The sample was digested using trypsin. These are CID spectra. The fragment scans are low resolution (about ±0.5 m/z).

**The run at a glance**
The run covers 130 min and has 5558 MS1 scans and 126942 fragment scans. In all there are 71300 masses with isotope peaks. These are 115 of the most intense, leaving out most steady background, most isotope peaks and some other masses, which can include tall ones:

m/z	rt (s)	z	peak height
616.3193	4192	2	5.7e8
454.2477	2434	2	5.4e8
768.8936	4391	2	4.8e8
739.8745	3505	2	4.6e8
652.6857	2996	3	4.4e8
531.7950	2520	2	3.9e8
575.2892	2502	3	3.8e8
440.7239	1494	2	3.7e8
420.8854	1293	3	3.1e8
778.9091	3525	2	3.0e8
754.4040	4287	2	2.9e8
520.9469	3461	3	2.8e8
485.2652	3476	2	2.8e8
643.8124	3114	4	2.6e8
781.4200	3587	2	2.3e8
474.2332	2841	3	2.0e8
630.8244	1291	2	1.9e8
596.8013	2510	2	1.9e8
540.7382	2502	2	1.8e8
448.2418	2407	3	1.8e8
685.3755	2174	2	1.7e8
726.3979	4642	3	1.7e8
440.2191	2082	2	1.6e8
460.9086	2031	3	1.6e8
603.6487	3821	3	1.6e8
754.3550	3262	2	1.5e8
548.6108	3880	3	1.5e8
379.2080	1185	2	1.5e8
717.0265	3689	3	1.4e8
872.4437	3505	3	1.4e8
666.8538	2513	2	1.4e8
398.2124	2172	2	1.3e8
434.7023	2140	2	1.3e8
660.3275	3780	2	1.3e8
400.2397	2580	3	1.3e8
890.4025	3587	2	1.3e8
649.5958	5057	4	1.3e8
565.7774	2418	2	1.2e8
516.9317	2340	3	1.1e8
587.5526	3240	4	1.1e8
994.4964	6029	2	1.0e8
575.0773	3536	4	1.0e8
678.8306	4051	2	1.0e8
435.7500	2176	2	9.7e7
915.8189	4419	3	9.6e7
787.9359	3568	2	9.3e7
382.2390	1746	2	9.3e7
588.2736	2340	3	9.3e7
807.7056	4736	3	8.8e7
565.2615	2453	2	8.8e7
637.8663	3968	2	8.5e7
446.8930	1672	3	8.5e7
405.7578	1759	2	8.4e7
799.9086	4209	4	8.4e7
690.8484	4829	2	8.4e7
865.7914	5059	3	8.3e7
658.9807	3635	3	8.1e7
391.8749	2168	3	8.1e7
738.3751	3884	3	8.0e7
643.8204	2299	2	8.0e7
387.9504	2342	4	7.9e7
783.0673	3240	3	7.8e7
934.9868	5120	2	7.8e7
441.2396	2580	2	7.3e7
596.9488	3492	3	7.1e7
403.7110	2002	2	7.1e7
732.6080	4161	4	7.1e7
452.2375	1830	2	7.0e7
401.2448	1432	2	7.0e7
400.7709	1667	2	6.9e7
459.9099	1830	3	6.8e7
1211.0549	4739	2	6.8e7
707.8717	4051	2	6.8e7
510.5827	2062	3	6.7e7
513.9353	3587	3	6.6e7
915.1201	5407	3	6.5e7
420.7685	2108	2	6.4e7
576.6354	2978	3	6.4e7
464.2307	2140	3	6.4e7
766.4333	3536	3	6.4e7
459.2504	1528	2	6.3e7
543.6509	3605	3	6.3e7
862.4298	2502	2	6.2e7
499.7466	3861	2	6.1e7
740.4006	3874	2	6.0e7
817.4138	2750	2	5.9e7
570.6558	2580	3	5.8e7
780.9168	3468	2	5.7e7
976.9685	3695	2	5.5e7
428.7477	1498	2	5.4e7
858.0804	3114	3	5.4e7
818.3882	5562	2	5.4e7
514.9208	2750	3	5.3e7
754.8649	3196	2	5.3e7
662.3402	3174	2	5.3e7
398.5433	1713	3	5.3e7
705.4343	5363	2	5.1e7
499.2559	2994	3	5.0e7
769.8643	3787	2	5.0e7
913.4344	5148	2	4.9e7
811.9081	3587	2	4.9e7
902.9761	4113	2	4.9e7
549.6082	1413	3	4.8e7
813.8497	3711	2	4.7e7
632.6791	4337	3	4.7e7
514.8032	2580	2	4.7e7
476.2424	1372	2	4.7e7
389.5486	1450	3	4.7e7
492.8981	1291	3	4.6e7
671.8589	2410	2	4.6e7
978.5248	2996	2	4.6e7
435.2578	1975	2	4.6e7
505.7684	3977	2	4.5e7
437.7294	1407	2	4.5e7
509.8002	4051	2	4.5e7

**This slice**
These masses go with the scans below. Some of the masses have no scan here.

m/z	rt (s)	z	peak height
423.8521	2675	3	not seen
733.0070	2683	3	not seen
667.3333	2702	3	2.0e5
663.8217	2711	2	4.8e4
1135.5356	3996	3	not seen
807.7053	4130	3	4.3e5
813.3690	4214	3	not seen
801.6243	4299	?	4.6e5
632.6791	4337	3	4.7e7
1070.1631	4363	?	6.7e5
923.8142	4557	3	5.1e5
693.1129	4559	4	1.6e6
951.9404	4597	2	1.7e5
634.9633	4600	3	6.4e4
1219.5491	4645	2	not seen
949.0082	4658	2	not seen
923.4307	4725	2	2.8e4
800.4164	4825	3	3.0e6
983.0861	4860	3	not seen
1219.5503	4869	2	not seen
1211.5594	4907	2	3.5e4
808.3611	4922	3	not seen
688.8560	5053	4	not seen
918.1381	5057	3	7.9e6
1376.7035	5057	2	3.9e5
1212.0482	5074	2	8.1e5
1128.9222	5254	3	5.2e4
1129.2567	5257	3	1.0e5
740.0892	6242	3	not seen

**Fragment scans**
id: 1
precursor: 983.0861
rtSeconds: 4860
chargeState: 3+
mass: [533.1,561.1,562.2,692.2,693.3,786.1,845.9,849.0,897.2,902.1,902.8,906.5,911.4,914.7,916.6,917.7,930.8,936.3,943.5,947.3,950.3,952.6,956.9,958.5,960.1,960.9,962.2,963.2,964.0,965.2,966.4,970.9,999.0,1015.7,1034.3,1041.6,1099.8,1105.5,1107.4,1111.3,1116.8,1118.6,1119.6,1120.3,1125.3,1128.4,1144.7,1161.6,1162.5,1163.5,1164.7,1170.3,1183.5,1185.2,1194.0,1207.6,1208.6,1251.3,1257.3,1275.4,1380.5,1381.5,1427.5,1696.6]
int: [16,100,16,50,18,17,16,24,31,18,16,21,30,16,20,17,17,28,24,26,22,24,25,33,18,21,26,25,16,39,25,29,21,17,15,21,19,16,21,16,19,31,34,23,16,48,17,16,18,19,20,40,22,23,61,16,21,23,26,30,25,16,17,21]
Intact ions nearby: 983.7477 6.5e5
First choice: [+42.0106]-MMNNSNYSDASGLGLVDEADEMPSTEK (90%)
Interpreted peaks: b4 at 533.1 | y5 at 561.1 | y5 isotope at 562.2 | y6 at 692.2 | y6 isotope at 693.3 | y16 2+ at 845.9 | b16 2+ at 849.0 | b7 at 897.2 | b17 2+ at 906.5 | y8 at 936.3 | b18 2+ at 970.9 | y21 2+ at 1107.4 | b21-H2O 2+ at 1119.6 | b21 2+ at 1128.4 | y22 2+ at 1164.7 | b10 at 1170.3 | b22 2+ at 1194.0 | y11 at 1251.3 | b11 at 1257.3 | b13 at 1427.5 | b16 at 1696.6

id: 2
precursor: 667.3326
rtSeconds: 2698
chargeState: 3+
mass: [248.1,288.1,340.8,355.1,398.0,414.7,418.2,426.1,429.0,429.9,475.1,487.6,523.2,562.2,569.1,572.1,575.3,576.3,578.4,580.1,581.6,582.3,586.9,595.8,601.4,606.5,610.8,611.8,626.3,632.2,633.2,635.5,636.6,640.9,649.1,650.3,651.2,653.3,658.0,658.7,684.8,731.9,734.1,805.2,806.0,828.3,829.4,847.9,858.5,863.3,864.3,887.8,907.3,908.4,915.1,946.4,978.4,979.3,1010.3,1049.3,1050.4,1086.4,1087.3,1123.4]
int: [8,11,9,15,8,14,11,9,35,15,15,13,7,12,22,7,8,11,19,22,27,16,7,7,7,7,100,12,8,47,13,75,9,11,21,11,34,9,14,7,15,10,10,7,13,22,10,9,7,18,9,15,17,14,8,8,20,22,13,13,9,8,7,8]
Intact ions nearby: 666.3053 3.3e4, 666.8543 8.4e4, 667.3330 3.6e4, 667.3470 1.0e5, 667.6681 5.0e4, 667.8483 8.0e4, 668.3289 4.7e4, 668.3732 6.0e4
First choice: FDKFNDKYNPVGASELR (90%)
Interpreted peaks: y2 at 288.1 | y8 2+ at 414.7 | y5 at 575.3 | y15 3+ at 580.1 | b9 2+ at 586.9 | y6 at 632.2 | y6 isotope at 633.2 | b10 2+ at 635.5 | b11 2+ at 684.8 | y13 2+ at 731.9 | y14 2+ at 805.2 | y8 at 828.3 | y8 isotope at 829.4

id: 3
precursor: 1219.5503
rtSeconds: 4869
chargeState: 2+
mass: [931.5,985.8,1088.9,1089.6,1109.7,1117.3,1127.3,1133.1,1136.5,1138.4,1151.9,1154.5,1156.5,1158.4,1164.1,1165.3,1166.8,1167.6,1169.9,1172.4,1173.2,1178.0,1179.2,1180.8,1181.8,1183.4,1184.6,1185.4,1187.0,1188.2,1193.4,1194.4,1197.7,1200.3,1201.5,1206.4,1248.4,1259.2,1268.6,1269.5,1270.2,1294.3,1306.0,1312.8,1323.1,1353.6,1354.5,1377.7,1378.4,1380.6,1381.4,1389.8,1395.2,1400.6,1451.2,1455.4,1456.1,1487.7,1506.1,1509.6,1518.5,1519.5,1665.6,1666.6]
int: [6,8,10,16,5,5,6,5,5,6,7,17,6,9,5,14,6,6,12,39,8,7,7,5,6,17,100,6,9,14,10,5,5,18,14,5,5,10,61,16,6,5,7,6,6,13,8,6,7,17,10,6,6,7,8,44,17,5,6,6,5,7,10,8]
First choice: no confident match

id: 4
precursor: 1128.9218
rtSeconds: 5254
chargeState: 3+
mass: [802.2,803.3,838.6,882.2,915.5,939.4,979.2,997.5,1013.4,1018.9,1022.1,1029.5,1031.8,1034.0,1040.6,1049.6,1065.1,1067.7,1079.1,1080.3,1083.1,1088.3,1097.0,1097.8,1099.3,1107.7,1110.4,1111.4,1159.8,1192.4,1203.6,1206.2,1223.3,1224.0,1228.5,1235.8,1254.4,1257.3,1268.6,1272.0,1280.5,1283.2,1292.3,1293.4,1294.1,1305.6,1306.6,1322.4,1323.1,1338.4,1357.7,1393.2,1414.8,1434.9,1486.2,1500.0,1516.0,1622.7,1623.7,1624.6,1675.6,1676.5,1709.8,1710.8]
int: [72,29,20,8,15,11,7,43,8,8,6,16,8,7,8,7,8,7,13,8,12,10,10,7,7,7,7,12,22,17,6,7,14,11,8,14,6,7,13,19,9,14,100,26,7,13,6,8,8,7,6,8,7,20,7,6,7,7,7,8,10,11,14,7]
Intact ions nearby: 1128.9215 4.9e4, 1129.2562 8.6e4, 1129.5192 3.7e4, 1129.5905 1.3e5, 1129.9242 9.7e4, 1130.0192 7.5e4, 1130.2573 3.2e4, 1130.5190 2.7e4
First choice: AVDQSVLLLKPESELSPSWIYNLPGMQQNK (99%)
Interpreted peaks: y7 at 802.2 | y7 isotope at 803.3 | y14 2+ at 838.6 | y8 at 915.5 | b9 at 939.4 | y9 at 1029.5 | b19 2+ at 1040.6 | b10-H2O at 1049.6 | b10 at 1067.7 | b20-H2O 2+ or b20-NH3 2+ at 1088.3 | b20 2+ at 1097.0 | y19 2+ at 1111.4 | y20 2+ at 1159.8 | y10 at 1192.4 | y21 2+ at 1223.3 | b22 2+ at 1235.8 | y22 2+ at 1280.5 | b23-H2O 2+ at 1283.2 | b23 2+ at 1292.3 | y11 at 1305.6 | y11 isotope at 1306.6 | y24 2+ at 1393.2 | b26 2+ at 1434.9 | y26 2+ at 1486.2 | b15 at 1622.7 | b15 isotope at 1623.7 | y14 at 1675.6 | y14 isotope at 1676.5 | b16 at 1709.8 | b16 isotope at 1710.8

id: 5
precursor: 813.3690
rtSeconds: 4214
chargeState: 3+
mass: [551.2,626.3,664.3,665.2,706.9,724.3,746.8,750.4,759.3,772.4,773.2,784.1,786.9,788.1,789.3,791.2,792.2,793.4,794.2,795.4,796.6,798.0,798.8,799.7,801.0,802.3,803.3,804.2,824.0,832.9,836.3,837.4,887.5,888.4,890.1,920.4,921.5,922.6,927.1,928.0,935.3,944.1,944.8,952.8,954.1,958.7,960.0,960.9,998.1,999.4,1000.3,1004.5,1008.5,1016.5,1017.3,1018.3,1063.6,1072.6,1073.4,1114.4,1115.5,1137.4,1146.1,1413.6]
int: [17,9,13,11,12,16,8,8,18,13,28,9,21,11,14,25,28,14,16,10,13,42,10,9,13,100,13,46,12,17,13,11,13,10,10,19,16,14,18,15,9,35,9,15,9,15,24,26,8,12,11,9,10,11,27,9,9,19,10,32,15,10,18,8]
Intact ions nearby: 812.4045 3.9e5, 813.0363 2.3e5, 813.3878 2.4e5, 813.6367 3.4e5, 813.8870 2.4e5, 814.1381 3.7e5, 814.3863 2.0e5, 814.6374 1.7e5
First choice: AGAEGSSNVFSM[+15.9949]FDQTQIQEFK selected as M+1 (55%)
Interpreted peaks: y4 at 551.2 | y5 at 664.3 | y12 2+ at 759.3 | b9 at 773.2 | y6 at 792.2 | y13 2+ at 832.9 | b17 2+ at 887.5 | b10 at 920.4 | b18 2+ at 944.1 | b20 2+ at 1072.6 | b21 2+ or y20-H2O 2+ at 1146.1

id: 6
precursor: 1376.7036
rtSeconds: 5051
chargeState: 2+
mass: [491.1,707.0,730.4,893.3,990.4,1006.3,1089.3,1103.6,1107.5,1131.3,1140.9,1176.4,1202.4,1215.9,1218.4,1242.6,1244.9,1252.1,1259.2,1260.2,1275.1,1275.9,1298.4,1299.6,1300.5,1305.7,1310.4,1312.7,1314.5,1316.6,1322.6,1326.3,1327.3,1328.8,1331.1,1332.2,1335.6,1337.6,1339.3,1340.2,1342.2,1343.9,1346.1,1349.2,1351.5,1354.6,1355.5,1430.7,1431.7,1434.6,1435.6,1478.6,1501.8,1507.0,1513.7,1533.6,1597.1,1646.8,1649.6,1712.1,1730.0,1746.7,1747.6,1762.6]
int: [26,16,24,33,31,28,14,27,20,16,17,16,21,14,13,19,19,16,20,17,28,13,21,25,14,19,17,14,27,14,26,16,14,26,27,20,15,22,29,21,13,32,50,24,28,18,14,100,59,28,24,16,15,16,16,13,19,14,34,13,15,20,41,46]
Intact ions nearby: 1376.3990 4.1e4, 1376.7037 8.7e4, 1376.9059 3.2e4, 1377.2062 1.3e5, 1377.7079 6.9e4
First choice: [-17.0265]-QHEITDGEITSKPMVLFLGPWSVGK (99%)
Interpreted peaks: b4 at 491.1 | b6 or y13-H2O 2+ at 707.0 | y7 at 730.4 | b8 at 893.3 | y9 at 990.4 | b9 at 1006.3 | b10-H2O or b20 2+ at 1089.3 | y10 at 1103.6 | b10 at 1107.5 | b11-H2O at 1176.4 | y11 at 1202.4 | y12-NH3 at 1316.6 | b12 at 1322.6 | y13 at 1430.7 | y13 isotope at 1431.7 | b14-NH3 at 1533.6 | b15 at 1649.6 | y16 at 1746.7 | b16 at 1762.6

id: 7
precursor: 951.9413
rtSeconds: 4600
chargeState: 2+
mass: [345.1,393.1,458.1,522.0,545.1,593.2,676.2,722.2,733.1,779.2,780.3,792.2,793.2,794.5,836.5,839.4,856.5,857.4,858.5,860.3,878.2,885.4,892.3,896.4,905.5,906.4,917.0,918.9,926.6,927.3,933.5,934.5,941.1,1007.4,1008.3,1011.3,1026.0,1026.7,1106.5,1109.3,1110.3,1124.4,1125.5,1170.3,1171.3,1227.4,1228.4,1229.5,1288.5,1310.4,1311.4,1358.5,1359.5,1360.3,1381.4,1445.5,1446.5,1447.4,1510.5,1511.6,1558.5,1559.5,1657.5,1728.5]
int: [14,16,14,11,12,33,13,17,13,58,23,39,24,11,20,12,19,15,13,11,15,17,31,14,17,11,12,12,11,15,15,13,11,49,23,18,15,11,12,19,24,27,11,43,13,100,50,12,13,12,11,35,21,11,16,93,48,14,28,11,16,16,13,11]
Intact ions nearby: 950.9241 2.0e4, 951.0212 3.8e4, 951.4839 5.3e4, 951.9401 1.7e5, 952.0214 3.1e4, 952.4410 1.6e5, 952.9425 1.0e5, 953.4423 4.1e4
First choice: AC[+57.0215]LISMGYDLGEAEFAR (99%)
Interpreted peaks: b3 at 345.1 | y3 at 393.1 | b4 at 458.1 | b5 at 545.1 | y5 at 593.2 | b6 at 676.2 | y6 at 722.2 | y7 at 779.2 | y7 isotope at 780.3 | y15 2+ at 836.5 | b8-H2O at 878.2 | y8 at 892.3 | b8 at 896.4 | y9 at 1007.4 | y9 isotope at 1008.3 | b9 at 1011.3 | b10 at 1124.4 | b10 isotope at 1125.5 | y10 at 1170.3 | y10 isotope at 1171.3 | y11 at 1227.4 | y11 isotope at 1228.4 | b12 at 1310.4 | b12 isotope at 1311.4 | y12 at 1358.5 | y12 isotope at 1359.5 | b13 at 1381.4 | y13 at 1445.5 | y13 isotope at 1446.5 | b14 at 1510.5 | b14 isotope at 1511.6 | y14 at 1558.5 | y14 isotope at 1559.5 | b15 at 1657.5 | b16 at 1728.5

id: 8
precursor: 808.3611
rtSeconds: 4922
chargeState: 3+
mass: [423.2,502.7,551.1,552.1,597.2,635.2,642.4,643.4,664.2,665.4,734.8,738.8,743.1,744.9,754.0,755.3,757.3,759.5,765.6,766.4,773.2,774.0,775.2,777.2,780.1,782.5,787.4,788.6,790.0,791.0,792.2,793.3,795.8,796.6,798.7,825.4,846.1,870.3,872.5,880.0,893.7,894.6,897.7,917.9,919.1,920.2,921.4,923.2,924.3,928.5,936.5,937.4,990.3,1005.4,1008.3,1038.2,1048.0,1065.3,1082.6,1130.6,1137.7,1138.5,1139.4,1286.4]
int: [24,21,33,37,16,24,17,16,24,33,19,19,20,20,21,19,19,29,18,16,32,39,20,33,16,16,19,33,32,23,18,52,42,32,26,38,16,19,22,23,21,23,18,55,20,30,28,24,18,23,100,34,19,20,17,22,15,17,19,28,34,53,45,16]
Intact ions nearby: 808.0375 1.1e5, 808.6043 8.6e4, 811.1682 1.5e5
First choice: AGAEGSSN[+0.9840]VFSMFDQTQIQ[+0.9840]EFK (70%); else AGAEGSSN[+0.9840]VFSMFDQTQ[+0.9840]IQEFK (5%)
The doubt is over which residue is modified.
Interpreted peaks (top candidate): y3 at 423.2 | y4 at 552.1 | y5 at 665.4 | b15 2+ at 765.6 | b9 at 774.0 | b9 isotope at 775.2 | y6 at 793.3 | y13 2+ at 825.4 | b17 2+ at 880.0 | b18 2+ at 936.5 | y8-NH3 at 1005.4 | b11 at 1008.3 | y18 2+ at 1048.0 | b20 2+ at 1065.3 | y9 at 1137.7 | b13 at 1286.4

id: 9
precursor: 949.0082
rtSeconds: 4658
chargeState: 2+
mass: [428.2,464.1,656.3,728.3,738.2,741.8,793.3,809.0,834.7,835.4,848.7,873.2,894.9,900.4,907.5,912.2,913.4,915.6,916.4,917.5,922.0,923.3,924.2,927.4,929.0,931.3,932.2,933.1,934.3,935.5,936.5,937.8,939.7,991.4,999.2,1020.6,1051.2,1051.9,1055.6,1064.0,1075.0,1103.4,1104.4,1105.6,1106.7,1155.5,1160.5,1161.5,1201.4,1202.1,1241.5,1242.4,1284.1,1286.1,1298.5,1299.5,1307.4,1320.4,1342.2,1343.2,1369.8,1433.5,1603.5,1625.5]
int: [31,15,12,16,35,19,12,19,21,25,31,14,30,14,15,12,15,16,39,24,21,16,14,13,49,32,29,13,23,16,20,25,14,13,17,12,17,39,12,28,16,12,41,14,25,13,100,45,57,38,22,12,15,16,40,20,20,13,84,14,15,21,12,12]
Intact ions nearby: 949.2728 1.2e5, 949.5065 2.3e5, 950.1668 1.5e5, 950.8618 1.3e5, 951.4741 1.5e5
First choice: VEADLAGHGQ[+0.9840]EVLIGLFK (65%)
Interpreted peaks: y4 at 464.1 | b7 at 656.3 | y14 2+ at 741.8 | b8 at 793.3 | y8-H2O at 900.4 | y10 at 1104.4 | y10 isotope at 1105.6 | y11 at 1241.5 | y11 isotope at 1242.4 | y12 at 1298.5 | y12 isotope at 1299.5 | b13 at 1320.4 | y13 at 1369.8 | b14 at 1433.5

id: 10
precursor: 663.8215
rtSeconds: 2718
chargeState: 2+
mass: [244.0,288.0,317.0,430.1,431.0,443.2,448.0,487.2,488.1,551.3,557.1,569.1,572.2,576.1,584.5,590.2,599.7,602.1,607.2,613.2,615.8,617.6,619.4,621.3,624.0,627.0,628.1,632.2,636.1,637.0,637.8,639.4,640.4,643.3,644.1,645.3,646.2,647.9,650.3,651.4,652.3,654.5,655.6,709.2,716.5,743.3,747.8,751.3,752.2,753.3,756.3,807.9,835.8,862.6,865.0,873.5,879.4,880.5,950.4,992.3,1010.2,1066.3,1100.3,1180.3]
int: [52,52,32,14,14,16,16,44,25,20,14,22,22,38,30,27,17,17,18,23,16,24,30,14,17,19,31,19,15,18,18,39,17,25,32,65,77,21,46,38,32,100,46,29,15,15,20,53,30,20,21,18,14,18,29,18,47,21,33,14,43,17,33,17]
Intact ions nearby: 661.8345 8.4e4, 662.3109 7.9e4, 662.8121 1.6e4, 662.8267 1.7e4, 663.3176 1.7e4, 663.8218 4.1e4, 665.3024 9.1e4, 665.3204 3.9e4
First choice: ASCDAQTYGIGLK (99%)
Interpreted peaks: b3-H2O at 244.0 | y3 at 317.0 | b5-H2O at 430.1 | b5 at 448.0 | y5 at 487.2 | b6 at 576.1 | y12 2+ at 628.1 | y6 at 650.3 | precursor-H2O 2+ at 654.5 | y7 at 751.3 | y7 isotope at 752.2 | y8 at 879.4 | y8 isotope at 880.5 | y9 at 950.4 | b10-H2O at 992.3 | b10 at 1010.2 | b12 at 1180.3

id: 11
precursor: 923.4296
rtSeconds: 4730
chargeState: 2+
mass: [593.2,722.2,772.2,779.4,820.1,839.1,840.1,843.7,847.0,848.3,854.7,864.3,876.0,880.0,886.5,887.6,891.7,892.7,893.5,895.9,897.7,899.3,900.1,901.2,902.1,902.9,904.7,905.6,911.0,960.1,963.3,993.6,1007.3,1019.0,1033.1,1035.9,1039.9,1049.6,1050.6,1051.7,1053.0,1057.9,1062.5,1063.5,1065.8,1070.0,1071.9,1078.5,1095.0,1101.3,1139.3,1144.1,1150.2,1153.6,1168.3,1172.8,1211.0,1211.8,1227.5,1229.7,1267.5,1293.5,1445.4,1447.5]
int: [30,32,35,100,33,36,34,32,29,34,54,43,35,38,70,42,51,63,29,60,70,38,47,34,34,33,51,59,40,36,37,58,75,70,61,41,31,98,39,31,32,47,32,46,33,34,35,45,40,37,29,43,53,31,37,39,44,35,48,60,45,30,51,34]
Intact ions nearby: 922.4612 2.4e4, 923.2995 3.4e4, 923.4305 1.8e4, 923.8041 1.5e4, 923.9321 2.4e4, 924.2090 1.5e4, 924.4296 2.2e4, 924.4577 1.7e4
Compared with scan 7, this peptide measures about 57.02 Da lighter. The peaks in common include that scan's y5, y6, y7, y9, y11 and y13.
First choice: ACLISMGYDLGEAEFAR (99%)
Interpreted peaks: y5 at 593.2 | y6 at 722.2 | y7 at 779.4 | y9 at 1007.3 | y11 at 1227.5 | y13 at 1445.4

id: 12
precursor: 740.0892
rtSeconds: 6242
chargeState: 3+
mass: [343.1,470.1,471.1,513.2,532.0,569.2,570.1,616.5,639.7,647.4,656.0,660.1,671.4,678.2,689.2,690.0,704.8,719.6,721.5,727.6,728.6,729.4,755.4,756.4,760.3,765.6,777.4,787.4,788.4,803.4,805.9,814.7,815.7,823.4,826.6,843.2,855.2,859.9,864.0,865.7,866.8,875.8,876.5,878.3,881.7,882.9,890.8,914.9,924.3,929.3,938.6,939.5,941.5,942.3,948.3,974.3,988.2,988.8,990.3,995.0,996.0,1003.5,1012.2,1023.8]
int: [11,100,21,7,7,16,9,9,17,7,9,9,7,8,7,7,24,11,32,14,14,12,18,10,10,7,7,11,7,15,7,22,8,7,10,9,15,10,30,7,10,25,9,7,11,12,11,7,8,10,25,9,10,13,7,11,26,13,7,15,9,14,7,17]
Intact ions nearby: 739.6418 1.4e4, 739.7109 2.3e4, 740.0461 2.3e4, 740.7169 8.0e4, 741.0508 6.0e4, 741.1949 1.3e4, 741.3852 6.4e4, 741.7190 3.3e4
First choice: TQLSYALGIVFAEQIAGIVPK (60%)
Interpreted peaks: b3 or y3 at 343.1 | b6-NH3 at 647.4 | y14 2+ at 721.5 | b7 at 777.4 | y18 2+ or b18 2+ at 938.6 | b19 2+ at 988.2 | y19 2+ at 995.0

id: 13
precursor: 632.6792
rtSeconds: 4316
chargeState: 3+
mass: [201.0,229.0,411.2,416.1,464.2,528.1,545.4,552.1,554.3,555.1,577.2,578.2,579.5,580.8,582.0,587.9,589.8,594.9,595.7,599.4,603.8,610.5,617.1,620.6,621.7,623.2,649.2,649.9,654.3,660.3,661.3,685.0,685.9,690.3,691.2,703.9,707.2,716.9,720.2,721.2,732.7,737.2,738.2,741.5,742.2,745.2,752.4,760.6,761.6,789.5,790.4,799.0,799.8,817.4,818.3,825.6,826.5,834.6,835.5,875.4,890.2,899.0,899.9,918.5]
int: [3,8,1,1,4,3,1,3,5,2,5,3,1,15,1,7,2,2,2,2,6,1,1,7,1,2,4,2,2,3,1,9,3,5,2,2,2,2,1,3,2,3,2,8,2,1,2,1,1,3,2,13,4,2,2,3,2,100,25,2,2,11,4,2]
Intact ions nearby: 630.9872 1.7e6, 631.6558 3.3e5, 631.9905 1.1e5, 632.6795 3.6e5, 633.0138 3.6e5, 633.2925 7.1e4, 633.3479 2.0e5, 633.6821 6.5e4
First choice: VEADLAGHGQEVLIGLFK (99%)
Interpreted peaks: a2 at 201.0 | b2 at 229.0 | y4 at 464.2 | b5 at 528.1 | b11 2+ at 554.3 | y5 at 577.2 | b12 2+ at 603.8 | y12 2+ at 649.2 | b13 2+ at 660.3 | y13 2+ at 685.0 | y6 at 690.3 | y6 isotope at 691.2 | b14 2+ at 716.9 | y14 2+ at 741.5 | y7 at 789.5 | y7 isotope at 790.4 | y15 2+ at 799.0 | y16 2+ at 834.6 | y17 2+ at 899.0

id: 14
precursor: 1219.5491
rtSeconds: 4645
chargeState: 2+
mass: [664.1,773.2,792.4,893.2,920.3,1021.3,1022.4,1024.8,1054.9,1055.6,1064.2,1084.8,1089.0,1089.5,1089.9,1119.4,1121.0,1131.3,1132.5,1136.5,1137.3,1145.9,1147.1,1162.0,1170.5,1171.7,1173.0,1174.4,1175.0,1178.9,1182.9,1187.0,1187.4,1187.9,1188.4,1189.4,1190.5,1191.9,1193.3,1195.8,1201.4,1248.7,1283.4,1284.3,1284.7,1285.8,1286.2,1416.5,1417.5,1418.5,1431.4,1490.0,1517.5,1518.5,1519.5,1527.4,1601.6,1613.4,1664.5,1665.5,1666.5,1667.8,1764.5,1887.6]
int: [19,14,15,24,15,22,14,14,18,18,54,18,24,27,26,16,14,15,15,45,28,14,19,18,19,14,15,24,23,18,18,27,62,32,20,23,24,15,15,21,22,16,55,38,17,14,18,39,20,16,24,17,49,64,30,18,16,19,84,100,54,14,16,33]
First choice: AGAEGSSNVFSM[+15.9949]FDQ[+0.9840]TQIQEFK (50%); else AGAEGSSNVFSM[+15.9949]FDQTQIQEFK selected as M+1 (40%)
Deamidation and a 13C precursor both add about 1 Da.
Interpreted peaks (top candidate): y5 at 664.1 | b9 at 773.2 | y7 at 893.2 | b10 at 920.3 | y8 at 1022.4 | y9-H2O at 1119.4 | y9 at 1137.3 | b13-H2O at 1283.4 | b14 at 1416.5 | b14 isotope at 1417.5 | y11 at 1431.4 | y12 at 1518.5 | y12 isotope at 1519.5 | b15-H2O at 1527.4 | y13 at 1665.5 | y13 isotope at 1666.5 | y14 at 1764.5 | b18 at 1887.6

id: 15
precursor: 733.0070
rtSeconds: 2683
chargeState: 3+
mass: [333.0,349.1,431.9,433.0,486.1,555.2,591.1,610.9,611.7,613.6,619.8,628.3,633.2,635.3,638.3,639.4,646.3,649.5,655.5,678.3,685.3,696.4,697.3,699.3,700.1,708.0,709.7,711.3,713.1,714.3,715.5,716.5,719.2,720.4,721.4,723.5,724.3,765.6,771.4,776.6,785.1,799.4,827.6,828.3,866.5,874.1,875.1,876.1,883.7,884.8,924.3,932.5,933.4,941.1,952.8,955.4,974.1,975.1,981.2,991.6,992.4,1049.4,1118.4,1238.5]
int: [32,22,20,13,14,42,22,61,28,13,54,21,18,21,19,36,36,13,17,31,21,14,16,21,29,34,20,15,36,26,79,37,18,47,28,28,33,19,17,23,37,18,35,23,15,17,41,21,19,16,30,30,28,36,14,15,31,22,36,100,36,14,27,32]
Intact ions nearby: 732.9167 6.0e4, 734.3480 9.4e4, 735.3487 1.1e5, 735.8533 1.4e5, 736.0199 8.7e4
First choice: NMVHPNVIC[+57.0215]DGC[+57.0215]NGPVVGTR selected as M+1 (20%); else N[+0.9840]MVHPNVIC[+57.0215]DGC[+57.0215]NGPVVGTR (20%); else NMVHPN[+0.9840]VIC[+57.0215]DGC[+57.0215]NGPVVGTR (10%)
Interpreted peaks (top candidate): y3 at 333.0 | b10 2+ at 591.1 | y6 at 628.3 | y12 2+ at 646.3 | y7 at 685.3 | b12 2+ at 699.3 | b14 2+ at 785.1 | y8 at 799.4 | b16-H2O 2+ at 874.1 | b17 2+ at 932.5

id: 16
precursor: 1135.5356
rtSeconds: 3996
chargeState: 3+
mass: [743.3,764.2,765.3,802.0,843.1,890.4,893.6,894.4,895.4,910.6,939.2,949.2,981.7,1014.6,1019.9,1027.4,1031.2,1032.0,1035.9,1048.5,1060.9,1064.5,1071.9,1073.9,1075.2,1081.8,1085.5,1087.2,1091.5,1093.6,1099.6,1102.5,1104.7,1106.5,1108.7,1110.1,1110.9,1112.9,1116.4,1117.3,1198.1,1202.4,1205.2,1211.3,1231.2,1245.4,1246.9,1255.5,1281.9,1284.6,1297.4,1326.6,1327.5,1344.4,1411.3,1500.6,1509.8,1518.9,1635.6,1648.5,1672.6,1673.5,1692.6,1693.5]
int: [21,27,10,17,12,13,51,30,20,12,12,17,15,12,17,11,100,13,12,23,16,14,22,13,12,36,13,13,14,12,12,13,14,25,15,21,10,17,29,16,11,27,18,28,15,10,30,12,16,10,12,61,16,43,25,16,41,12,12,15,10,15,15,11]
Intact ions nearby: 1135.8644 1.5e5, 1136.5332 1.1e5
First choice: EAELAAGEAAAGDSTPGSSPSSLYYEEPLGQPPR (90%)
Interpreted peaks: y7 at 764.2 | y7 isotope at 765.3 | y8 at 893.6 | y19 2+ at 1031.2 | y20 2+ at 1081.8 | y25 2+ at 1281.9 | b15-H2O at 1326.6 | b15-H2O isotope at 1327.5 | b15 at 1344.4 | b31-H2O 2+ at 1509.8 | y14 at 1635.6 | b19 at 1672.6

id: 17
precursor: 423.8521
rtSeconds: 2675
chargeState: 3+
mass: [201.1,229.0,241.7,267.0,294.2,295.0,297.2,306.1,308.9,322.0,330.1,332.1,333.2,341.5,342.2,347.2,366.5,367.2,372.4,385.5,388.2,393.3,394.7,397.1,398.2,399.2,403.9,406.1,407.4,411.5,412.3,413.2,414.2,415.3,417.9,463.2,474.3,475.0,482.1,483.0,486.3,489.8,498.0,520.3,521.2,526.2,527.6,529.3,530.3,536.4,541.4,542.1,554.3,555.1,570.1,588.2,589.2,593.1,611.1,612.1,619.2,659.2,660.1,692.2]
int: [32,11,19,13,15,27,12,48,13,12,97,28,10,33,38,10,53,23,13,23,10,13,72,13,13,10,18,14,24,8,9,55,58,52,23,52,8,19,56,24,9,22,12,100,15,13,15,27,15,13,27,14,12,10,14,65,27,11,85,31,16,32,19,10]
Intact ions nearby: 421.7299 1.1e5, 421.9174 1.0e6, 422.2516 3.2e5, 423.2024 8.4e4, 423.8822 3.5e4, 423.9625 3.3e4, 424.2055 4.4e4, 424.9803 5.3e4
First choice: SEEELAEC[+57.0215]FR (99%)
Interpreted peaks: y2 at 322.0 | b6 2+ at 330.1 | y5 2+ at 341.5 | b7 2+ at 394.7 | b4 at 475.0 | y3 at 482.1 | y3 isotope at 483.0 | b5 at 588.2 | b5 isotope at 589.2 | y4 at 611.1 | y4 isotope at 612.1 | b6 at 659.2

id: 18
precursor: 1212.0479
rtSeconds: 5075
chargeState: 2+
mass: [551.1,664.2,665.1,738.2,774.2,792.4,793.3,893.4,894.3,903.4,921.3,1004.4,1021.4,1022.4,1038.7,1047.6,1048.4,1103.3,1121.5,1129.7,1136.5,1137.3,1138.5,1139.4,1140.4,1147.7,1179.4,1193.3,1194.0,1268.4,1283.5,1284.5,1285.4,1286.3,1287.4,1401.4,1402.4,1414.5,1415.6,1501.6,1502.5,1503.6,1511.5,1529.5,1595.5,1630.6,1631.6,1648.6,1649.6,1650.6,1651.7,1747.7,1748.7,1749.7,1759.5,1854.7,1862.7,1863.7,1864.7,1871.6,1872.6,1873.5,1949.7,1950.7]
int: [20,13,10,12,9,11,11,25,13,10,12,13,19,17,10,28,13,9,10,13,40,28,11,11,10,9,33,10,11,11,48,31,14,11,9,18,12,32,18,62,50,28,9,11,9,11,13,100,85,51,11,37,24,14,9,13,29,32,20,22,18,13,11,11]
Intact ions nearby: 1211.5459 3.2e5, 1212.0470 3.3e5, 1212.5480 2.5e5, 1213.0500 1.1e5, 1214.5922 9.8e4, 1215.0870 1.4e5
First choice: AGAEGSSN[+0.9840]VFSMFDQTQIQEFK selected as M+1 (90%)
Interpreted peaks: y4 at 551.1 | y5 at 664.2 | b9 at 774.2 | y6 at 792.4 | y7 at 893.4 | y7 isotope at 894.3 | b10-H2O at 903.4 | b10 at 921.3 | y8-NH3 at 1004.4 | y8 at 1021.4 | y18 2+ at 1047.6 | y9 at 1136.5 | y9 isotope at 1137.3 | y20 2+ at 1147.7 | b13-H2O at 1268.4 | y10 at 1283.5 | y10 isotope at 1284.5 | b14 at 1401.4 | b14 isotope at 1402.4 | y11 at 1414.5 | y11 isotope at 1415.6 | y12 at 1501.6 | y12 isotope at 1502.5 | b15-H2O at 1511.5 | b15 at 1529.5 | b16 at 1630.6 | y13-NH3 at 1631.6 | y13 at 1648.6 | y13 isotope at 1649.6 | y14 at 1747.7 | y14 isotope at 1748.7 | b18-NH3 at 1854.7 | y15 at 1862.7 | y15 isotope at 1863.7 | b18 at 1871.6 | b18 isotope at 1872.6 | y16 at 1949.7 | y16 isotope at 1950.7

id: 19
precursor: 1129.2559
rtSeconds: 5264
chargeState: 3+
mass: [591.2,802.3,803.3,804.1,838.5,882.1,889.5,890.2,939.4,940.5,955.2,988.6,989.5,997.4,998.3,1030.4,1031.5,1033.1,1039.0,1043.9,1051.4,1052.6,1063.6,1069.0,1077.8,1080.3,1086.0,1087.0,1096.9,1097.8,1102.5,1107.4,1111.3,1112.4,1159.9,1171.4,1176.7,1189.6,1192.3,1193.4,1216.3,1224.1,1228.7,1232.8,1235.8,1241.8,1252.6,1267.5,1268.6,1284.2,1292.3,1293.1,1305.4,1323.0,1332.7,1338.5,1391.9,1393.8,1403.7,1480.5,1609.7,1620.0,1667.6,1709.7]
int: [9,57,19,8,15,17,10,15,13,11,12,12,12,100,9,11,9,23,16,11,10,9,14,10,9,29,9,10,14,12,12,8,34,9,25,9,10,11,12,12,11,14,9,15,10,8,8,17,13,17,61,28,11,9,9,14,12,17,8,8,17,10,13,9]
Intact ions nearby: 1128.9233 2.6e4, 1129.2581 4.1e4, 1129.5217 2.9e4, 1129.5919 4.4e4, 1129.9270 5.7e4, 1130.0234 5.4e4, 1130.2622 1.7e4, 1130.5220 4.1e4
First choice: AVDQSVLLLKPESELSPSWIYNLPGMQQNK selected as M+1 (35%); else AVDQSVLLLKPESELSPSWIYN[+0.9840]LPGMQQNK (15%); else AVDQSVLLLKPESELSPSWIYNLPGMQQN[+0.9840]K (15%); else AVDQSVLLLKPESELSPSWIYNLPGMQ[+0.9840]QNK (10%)
Interpreted peaks (top candidate): y7 at 802.3 | y7 isotope at 803.3 | y14 2+ at 838.5 | y15 2+ at 882.1 | b9 at 939.4 | y19 2+ at 1111.3 | y20 2+ at 1159.9 | b22 2+ at 1235.8 | b23 2+ at 1292.3 | b29 2+ at 1620.0 | b16 at 1709.7

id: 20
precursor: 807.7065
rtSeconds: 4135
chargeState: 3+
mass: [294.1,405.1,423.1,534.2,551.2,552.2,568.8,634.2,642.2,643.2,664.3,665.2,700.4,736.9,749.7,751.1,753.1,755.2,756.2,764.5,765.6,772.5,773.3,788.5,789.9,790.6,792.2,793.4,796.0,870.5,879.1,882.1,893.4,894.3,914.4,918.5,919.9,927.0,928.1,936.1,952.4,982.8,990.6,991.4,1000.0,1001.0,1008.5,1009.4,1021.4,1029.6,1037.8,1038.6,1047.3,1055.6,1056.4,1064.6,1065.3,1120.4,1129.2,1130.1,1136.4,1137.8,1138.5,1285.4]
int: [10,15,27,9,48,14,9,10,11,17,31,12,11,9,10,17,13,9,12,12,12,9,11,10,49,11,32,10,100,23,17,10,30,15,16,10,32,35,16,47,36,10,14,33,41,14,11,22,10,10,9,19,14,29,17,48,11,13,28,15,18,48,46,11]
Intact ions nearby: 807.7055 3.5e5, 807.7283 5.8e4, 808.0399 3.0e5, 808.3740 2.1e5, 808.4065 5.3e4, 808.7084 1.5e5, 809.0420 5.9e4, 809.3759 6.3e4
First choice: AGAEGSSNVFSMFDQTQIQEFK (99%)
Interpreted peaks: y2 at 294.1 | y3-H2O at 405.1 | y3 at 423.1 | y4-NH3 at 534.2 | y4 at 551.2 | y4 isotope at 552.2 | y9 2+ at 568.8 | b13-H2O 2+ at 634.2 | y10 2+ at 642.2 | b13 2+ at 643.2 | y5 at 664.3 | y5 isotope at 665.2 | y12 2+ at 751.1 | b9 at 773.3 | y6 at 792.2 | y6 isotope at 793.4 | b17-H2O 2+ at 870.5 | y7 at 893.4 | y7 isotope at 894.3 | b18-H2O 2+ at 927.0 | b18 2+ at 936.1 | b19 2+ at 1000.0 | y8 at 1021.4 | b20-H2O 2+ at 1055.6 | b20 2+ at 1064.6 | y9 at 1136.4 | b21 2+ at 1137.8 | b13 at 1285.4

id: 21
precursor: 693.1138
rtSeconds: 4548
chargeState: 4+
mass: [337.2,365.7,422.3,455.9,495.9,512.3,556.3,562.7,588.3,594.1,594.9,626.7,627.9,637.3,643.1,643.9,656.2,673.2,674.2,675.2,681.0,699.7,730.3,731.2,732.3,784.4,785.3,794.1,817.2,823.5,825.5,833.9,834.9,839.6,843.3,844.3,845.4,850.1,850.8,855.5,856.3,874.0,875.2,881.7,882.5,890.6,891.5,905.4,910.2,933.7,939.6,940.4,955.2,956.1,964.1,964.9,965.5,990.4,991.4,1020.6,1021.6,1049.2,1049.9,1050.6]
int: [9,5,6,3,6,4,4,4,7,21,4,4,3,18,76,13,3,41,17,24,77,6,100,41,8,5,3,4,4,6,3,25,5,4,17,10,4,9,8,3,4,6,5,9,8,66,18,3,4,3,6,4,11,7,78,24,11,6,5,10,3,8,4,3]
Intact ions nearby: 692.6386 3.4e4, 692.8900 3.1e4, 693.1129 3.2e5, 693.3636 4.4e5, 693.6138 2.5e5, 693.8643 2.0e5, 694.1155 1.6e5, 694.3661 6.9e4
Against scan 6, this peptide measures about 17.03 Da heavier. Recurring here: scan 6's y7 and y9. Shifted by that mass: that scan's b8 to 910.2.
First choice: QHEITDGEITSKPMVLFLGPWSVGK (99%)
Interpreted peaks: y6 2+ at 337.2 | b16 3+ at 594.1 | b17 3+ at 643.1 | y6 at 673.2 | y6 isotope at 674.2 | b18 3+ at 681.0 | y7 at 730.3 | y7 isotope at 731.2 | b14 2+ at 784.4 | y15 2+ at 823.5 | b15 2+ at 833.9 | y8 at 843.3 | y8 isotope at 844.3 | y16 2+ at 874.0 | b16 2+ at 890.6 | b8 at 910.2 | b17 2+ at 964.1 | y9 at 990.4 | y9 isotope at 991.4 | b18 2+ at 1020.6 | b19 2+ at 1049.2

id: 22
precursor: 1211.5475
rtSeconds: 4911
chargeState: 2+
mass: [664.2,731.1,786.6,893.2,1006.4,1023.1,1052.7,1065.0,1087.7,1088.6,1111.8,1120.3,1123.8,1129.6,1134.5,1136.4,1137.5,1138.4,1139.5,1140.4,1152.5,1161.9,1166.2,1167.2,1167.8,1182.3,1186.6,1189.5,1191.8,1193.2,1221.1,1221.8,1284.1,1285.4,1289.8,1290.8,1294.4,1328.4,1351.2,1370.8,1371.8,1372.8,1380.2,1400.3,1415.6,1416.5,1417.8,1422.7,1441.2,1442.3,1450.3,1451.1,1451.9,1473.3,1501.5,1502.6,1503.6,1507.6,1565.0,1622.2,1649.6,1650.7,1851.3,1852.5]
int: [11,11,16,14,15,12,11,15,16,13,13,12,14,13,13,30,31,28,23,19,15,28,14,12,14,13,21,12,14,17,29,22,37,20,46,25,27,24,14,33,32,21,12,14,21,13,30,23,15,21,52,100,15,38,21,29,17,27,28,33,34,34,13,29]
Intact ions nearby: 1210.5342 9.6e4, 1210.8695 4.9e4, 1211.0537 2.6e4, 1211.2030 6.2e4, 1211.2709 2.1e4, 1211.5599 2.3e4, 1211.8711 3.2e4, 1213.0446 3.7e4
Compared with scan 20, this peptide measures about 0.98 Da heavier. Recurring here: that scan's b13, y5 and y7.
First choice: AGAEGSSNVFSMFDQ[+0.9840]TQIQEFK (55%); else AGAEGSSNVFSMFDQTQ[+0.9840]IQEFK (15%)
The doubt is over which residue is modified.
Interpreted peaks (top candidate): y5 at 664.2 | y7 at 893.2 | y19 2+ at 1111.8 | b12-H2O or y9-NH3 at 1120.3 | y9 at 1137.5 | b13 at 1285.4 | b14 at 1400.3 | y11 at 1415.6 | y11 isotope at 1416.5 | y12 at 1502.6 | y12 isotope at 1503.6 | y13 at 1649.6 | y13 isotope at 1650.7

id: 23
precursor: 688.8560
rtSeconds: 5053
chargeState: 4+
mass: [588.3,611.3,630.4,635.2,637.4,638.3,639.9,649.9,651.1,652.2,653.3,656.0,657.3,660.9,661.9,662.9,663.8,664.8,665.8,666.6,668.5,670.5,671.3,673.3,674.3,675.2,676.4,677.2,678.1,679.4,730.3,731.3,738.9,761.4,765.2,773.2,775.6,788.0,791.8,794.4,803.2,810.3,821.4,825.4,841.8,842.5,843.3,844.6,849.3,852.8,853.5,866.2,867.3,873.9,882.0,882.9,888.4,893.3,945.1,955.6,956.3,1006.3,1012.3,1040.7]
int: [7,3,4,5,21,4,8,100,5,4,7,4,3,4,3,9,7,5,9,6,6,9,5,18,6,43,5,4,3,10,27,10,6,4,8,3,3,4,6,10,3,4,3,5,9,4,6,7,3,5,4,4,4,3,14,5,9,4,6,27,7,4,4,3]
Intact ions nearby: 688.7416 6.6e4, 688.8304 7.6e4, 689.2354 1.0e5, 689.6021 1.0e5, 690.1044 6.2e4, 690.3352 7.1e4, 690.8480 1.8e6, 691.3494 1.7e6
Relative to scan 21, the neutral mass is about 17.03 Da lighter. The peaks in common include that scan's y6 and y7. Moved by the same mass, divided by the ion's charge: scan 21's b16 2+ to 882.0, b17 2+ to 955.6, b17 3+ to 637.4, b18 3+ to 675.2.
First choice: [-17.0265]-QHEITDGEITSKPMVLFLGPWSVGK (90%)
Interpreted peaks: b17 3+ at 637.4 | y6 at 673.3 | y6 isotope at 674.3 | b18 3+ at 675.2 | y7 at 730.3 | y7 isotope at 731.3 | b16 2+ at 882.0 | b17 2+ at 955.6

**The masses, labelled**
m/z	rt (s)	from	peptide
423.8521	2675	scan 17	SEEELAEC[+57.0215]FR
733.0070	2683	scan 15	NMVHPNVIC[+57.0215]DGC[+57.0215]NGPVVGTR selected as M+1 (only a guess)
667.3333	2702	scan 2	FDKFNDKYNPVGASELR
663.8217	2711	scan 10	ASCDAQTYGIGLK
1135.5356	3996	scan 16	EAELAAGEAAAGDSTPGSSPSSLYYEEPLGQPPR
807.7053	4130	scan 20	AGAEGSSNVFSMFDQTQIQEFK
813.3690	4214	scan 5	AGAEGSSNVFSM[+15.9949]FDQTQIQEFK selected as M+1 (uncertain)
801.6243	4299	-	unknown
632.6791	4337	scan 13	VEADLAGHGQEVLIGLFK
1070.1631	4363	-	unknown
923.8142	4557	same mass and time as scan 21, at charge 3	QHEITDGEITSKPMVLFLGPWSVGK
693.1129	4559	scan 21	QHEITDGEITSKPMVLFLGPWSVGK
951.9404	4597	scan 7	AC[+57.0215]LISMGYDLGEAEFAR
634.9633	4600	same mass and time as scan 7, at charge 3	AC[+57.0215]LISMGYDLGEAEFAR
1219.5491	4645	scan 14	AGAEGSSNVFSM[+15.9949]FDQ[+0.9840]TQIQEFK (uncertain)
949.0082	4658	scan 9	VEADLAGHGQ[+0.9840]EVLIGLFK (uncertain)
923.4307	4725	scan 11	ACLISMGYDLGEAEFAR
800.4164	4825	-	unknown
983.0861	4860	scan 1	[+42.0106]-MMNNSNYSDASGLGLVDEADEMPSTEK
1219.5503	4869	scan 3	unknown
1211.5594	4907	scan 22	AGAEGSSNVFSMFDQ[+0.9840]TQIQEFK (uncertain)
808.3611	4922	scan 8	AGAEGSSN[+0.9840]VFSMFDQTQIQ[+0.9840]EFK (uncertain)
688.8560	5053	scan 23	[-17.0265]-QHEITDGEITSKPMVLFLGPWSVGK
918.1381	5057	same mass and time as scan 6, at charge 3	[-17.0265]-QHEITDGEITSKPMVLFLGPWSVGK
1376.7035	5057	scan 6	[-17.0265]-QHEITDGEITSKPMVLFLGPWSVGK
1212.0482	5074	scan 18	AGAEGSSN[+0.9840]VFSMFDQTQIQEFK selected as M+1
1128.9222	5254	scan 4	AVDQSVLLLKPESELSPSWIYNLPGMQQNK
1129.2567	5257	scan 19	AVDQSVLLLKPESELSPSWIYNLPGMQQNK selected as M+1 (only a guess)
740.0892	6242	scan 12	TQLSYALGIVFAEQIAGIVPK (uncertain)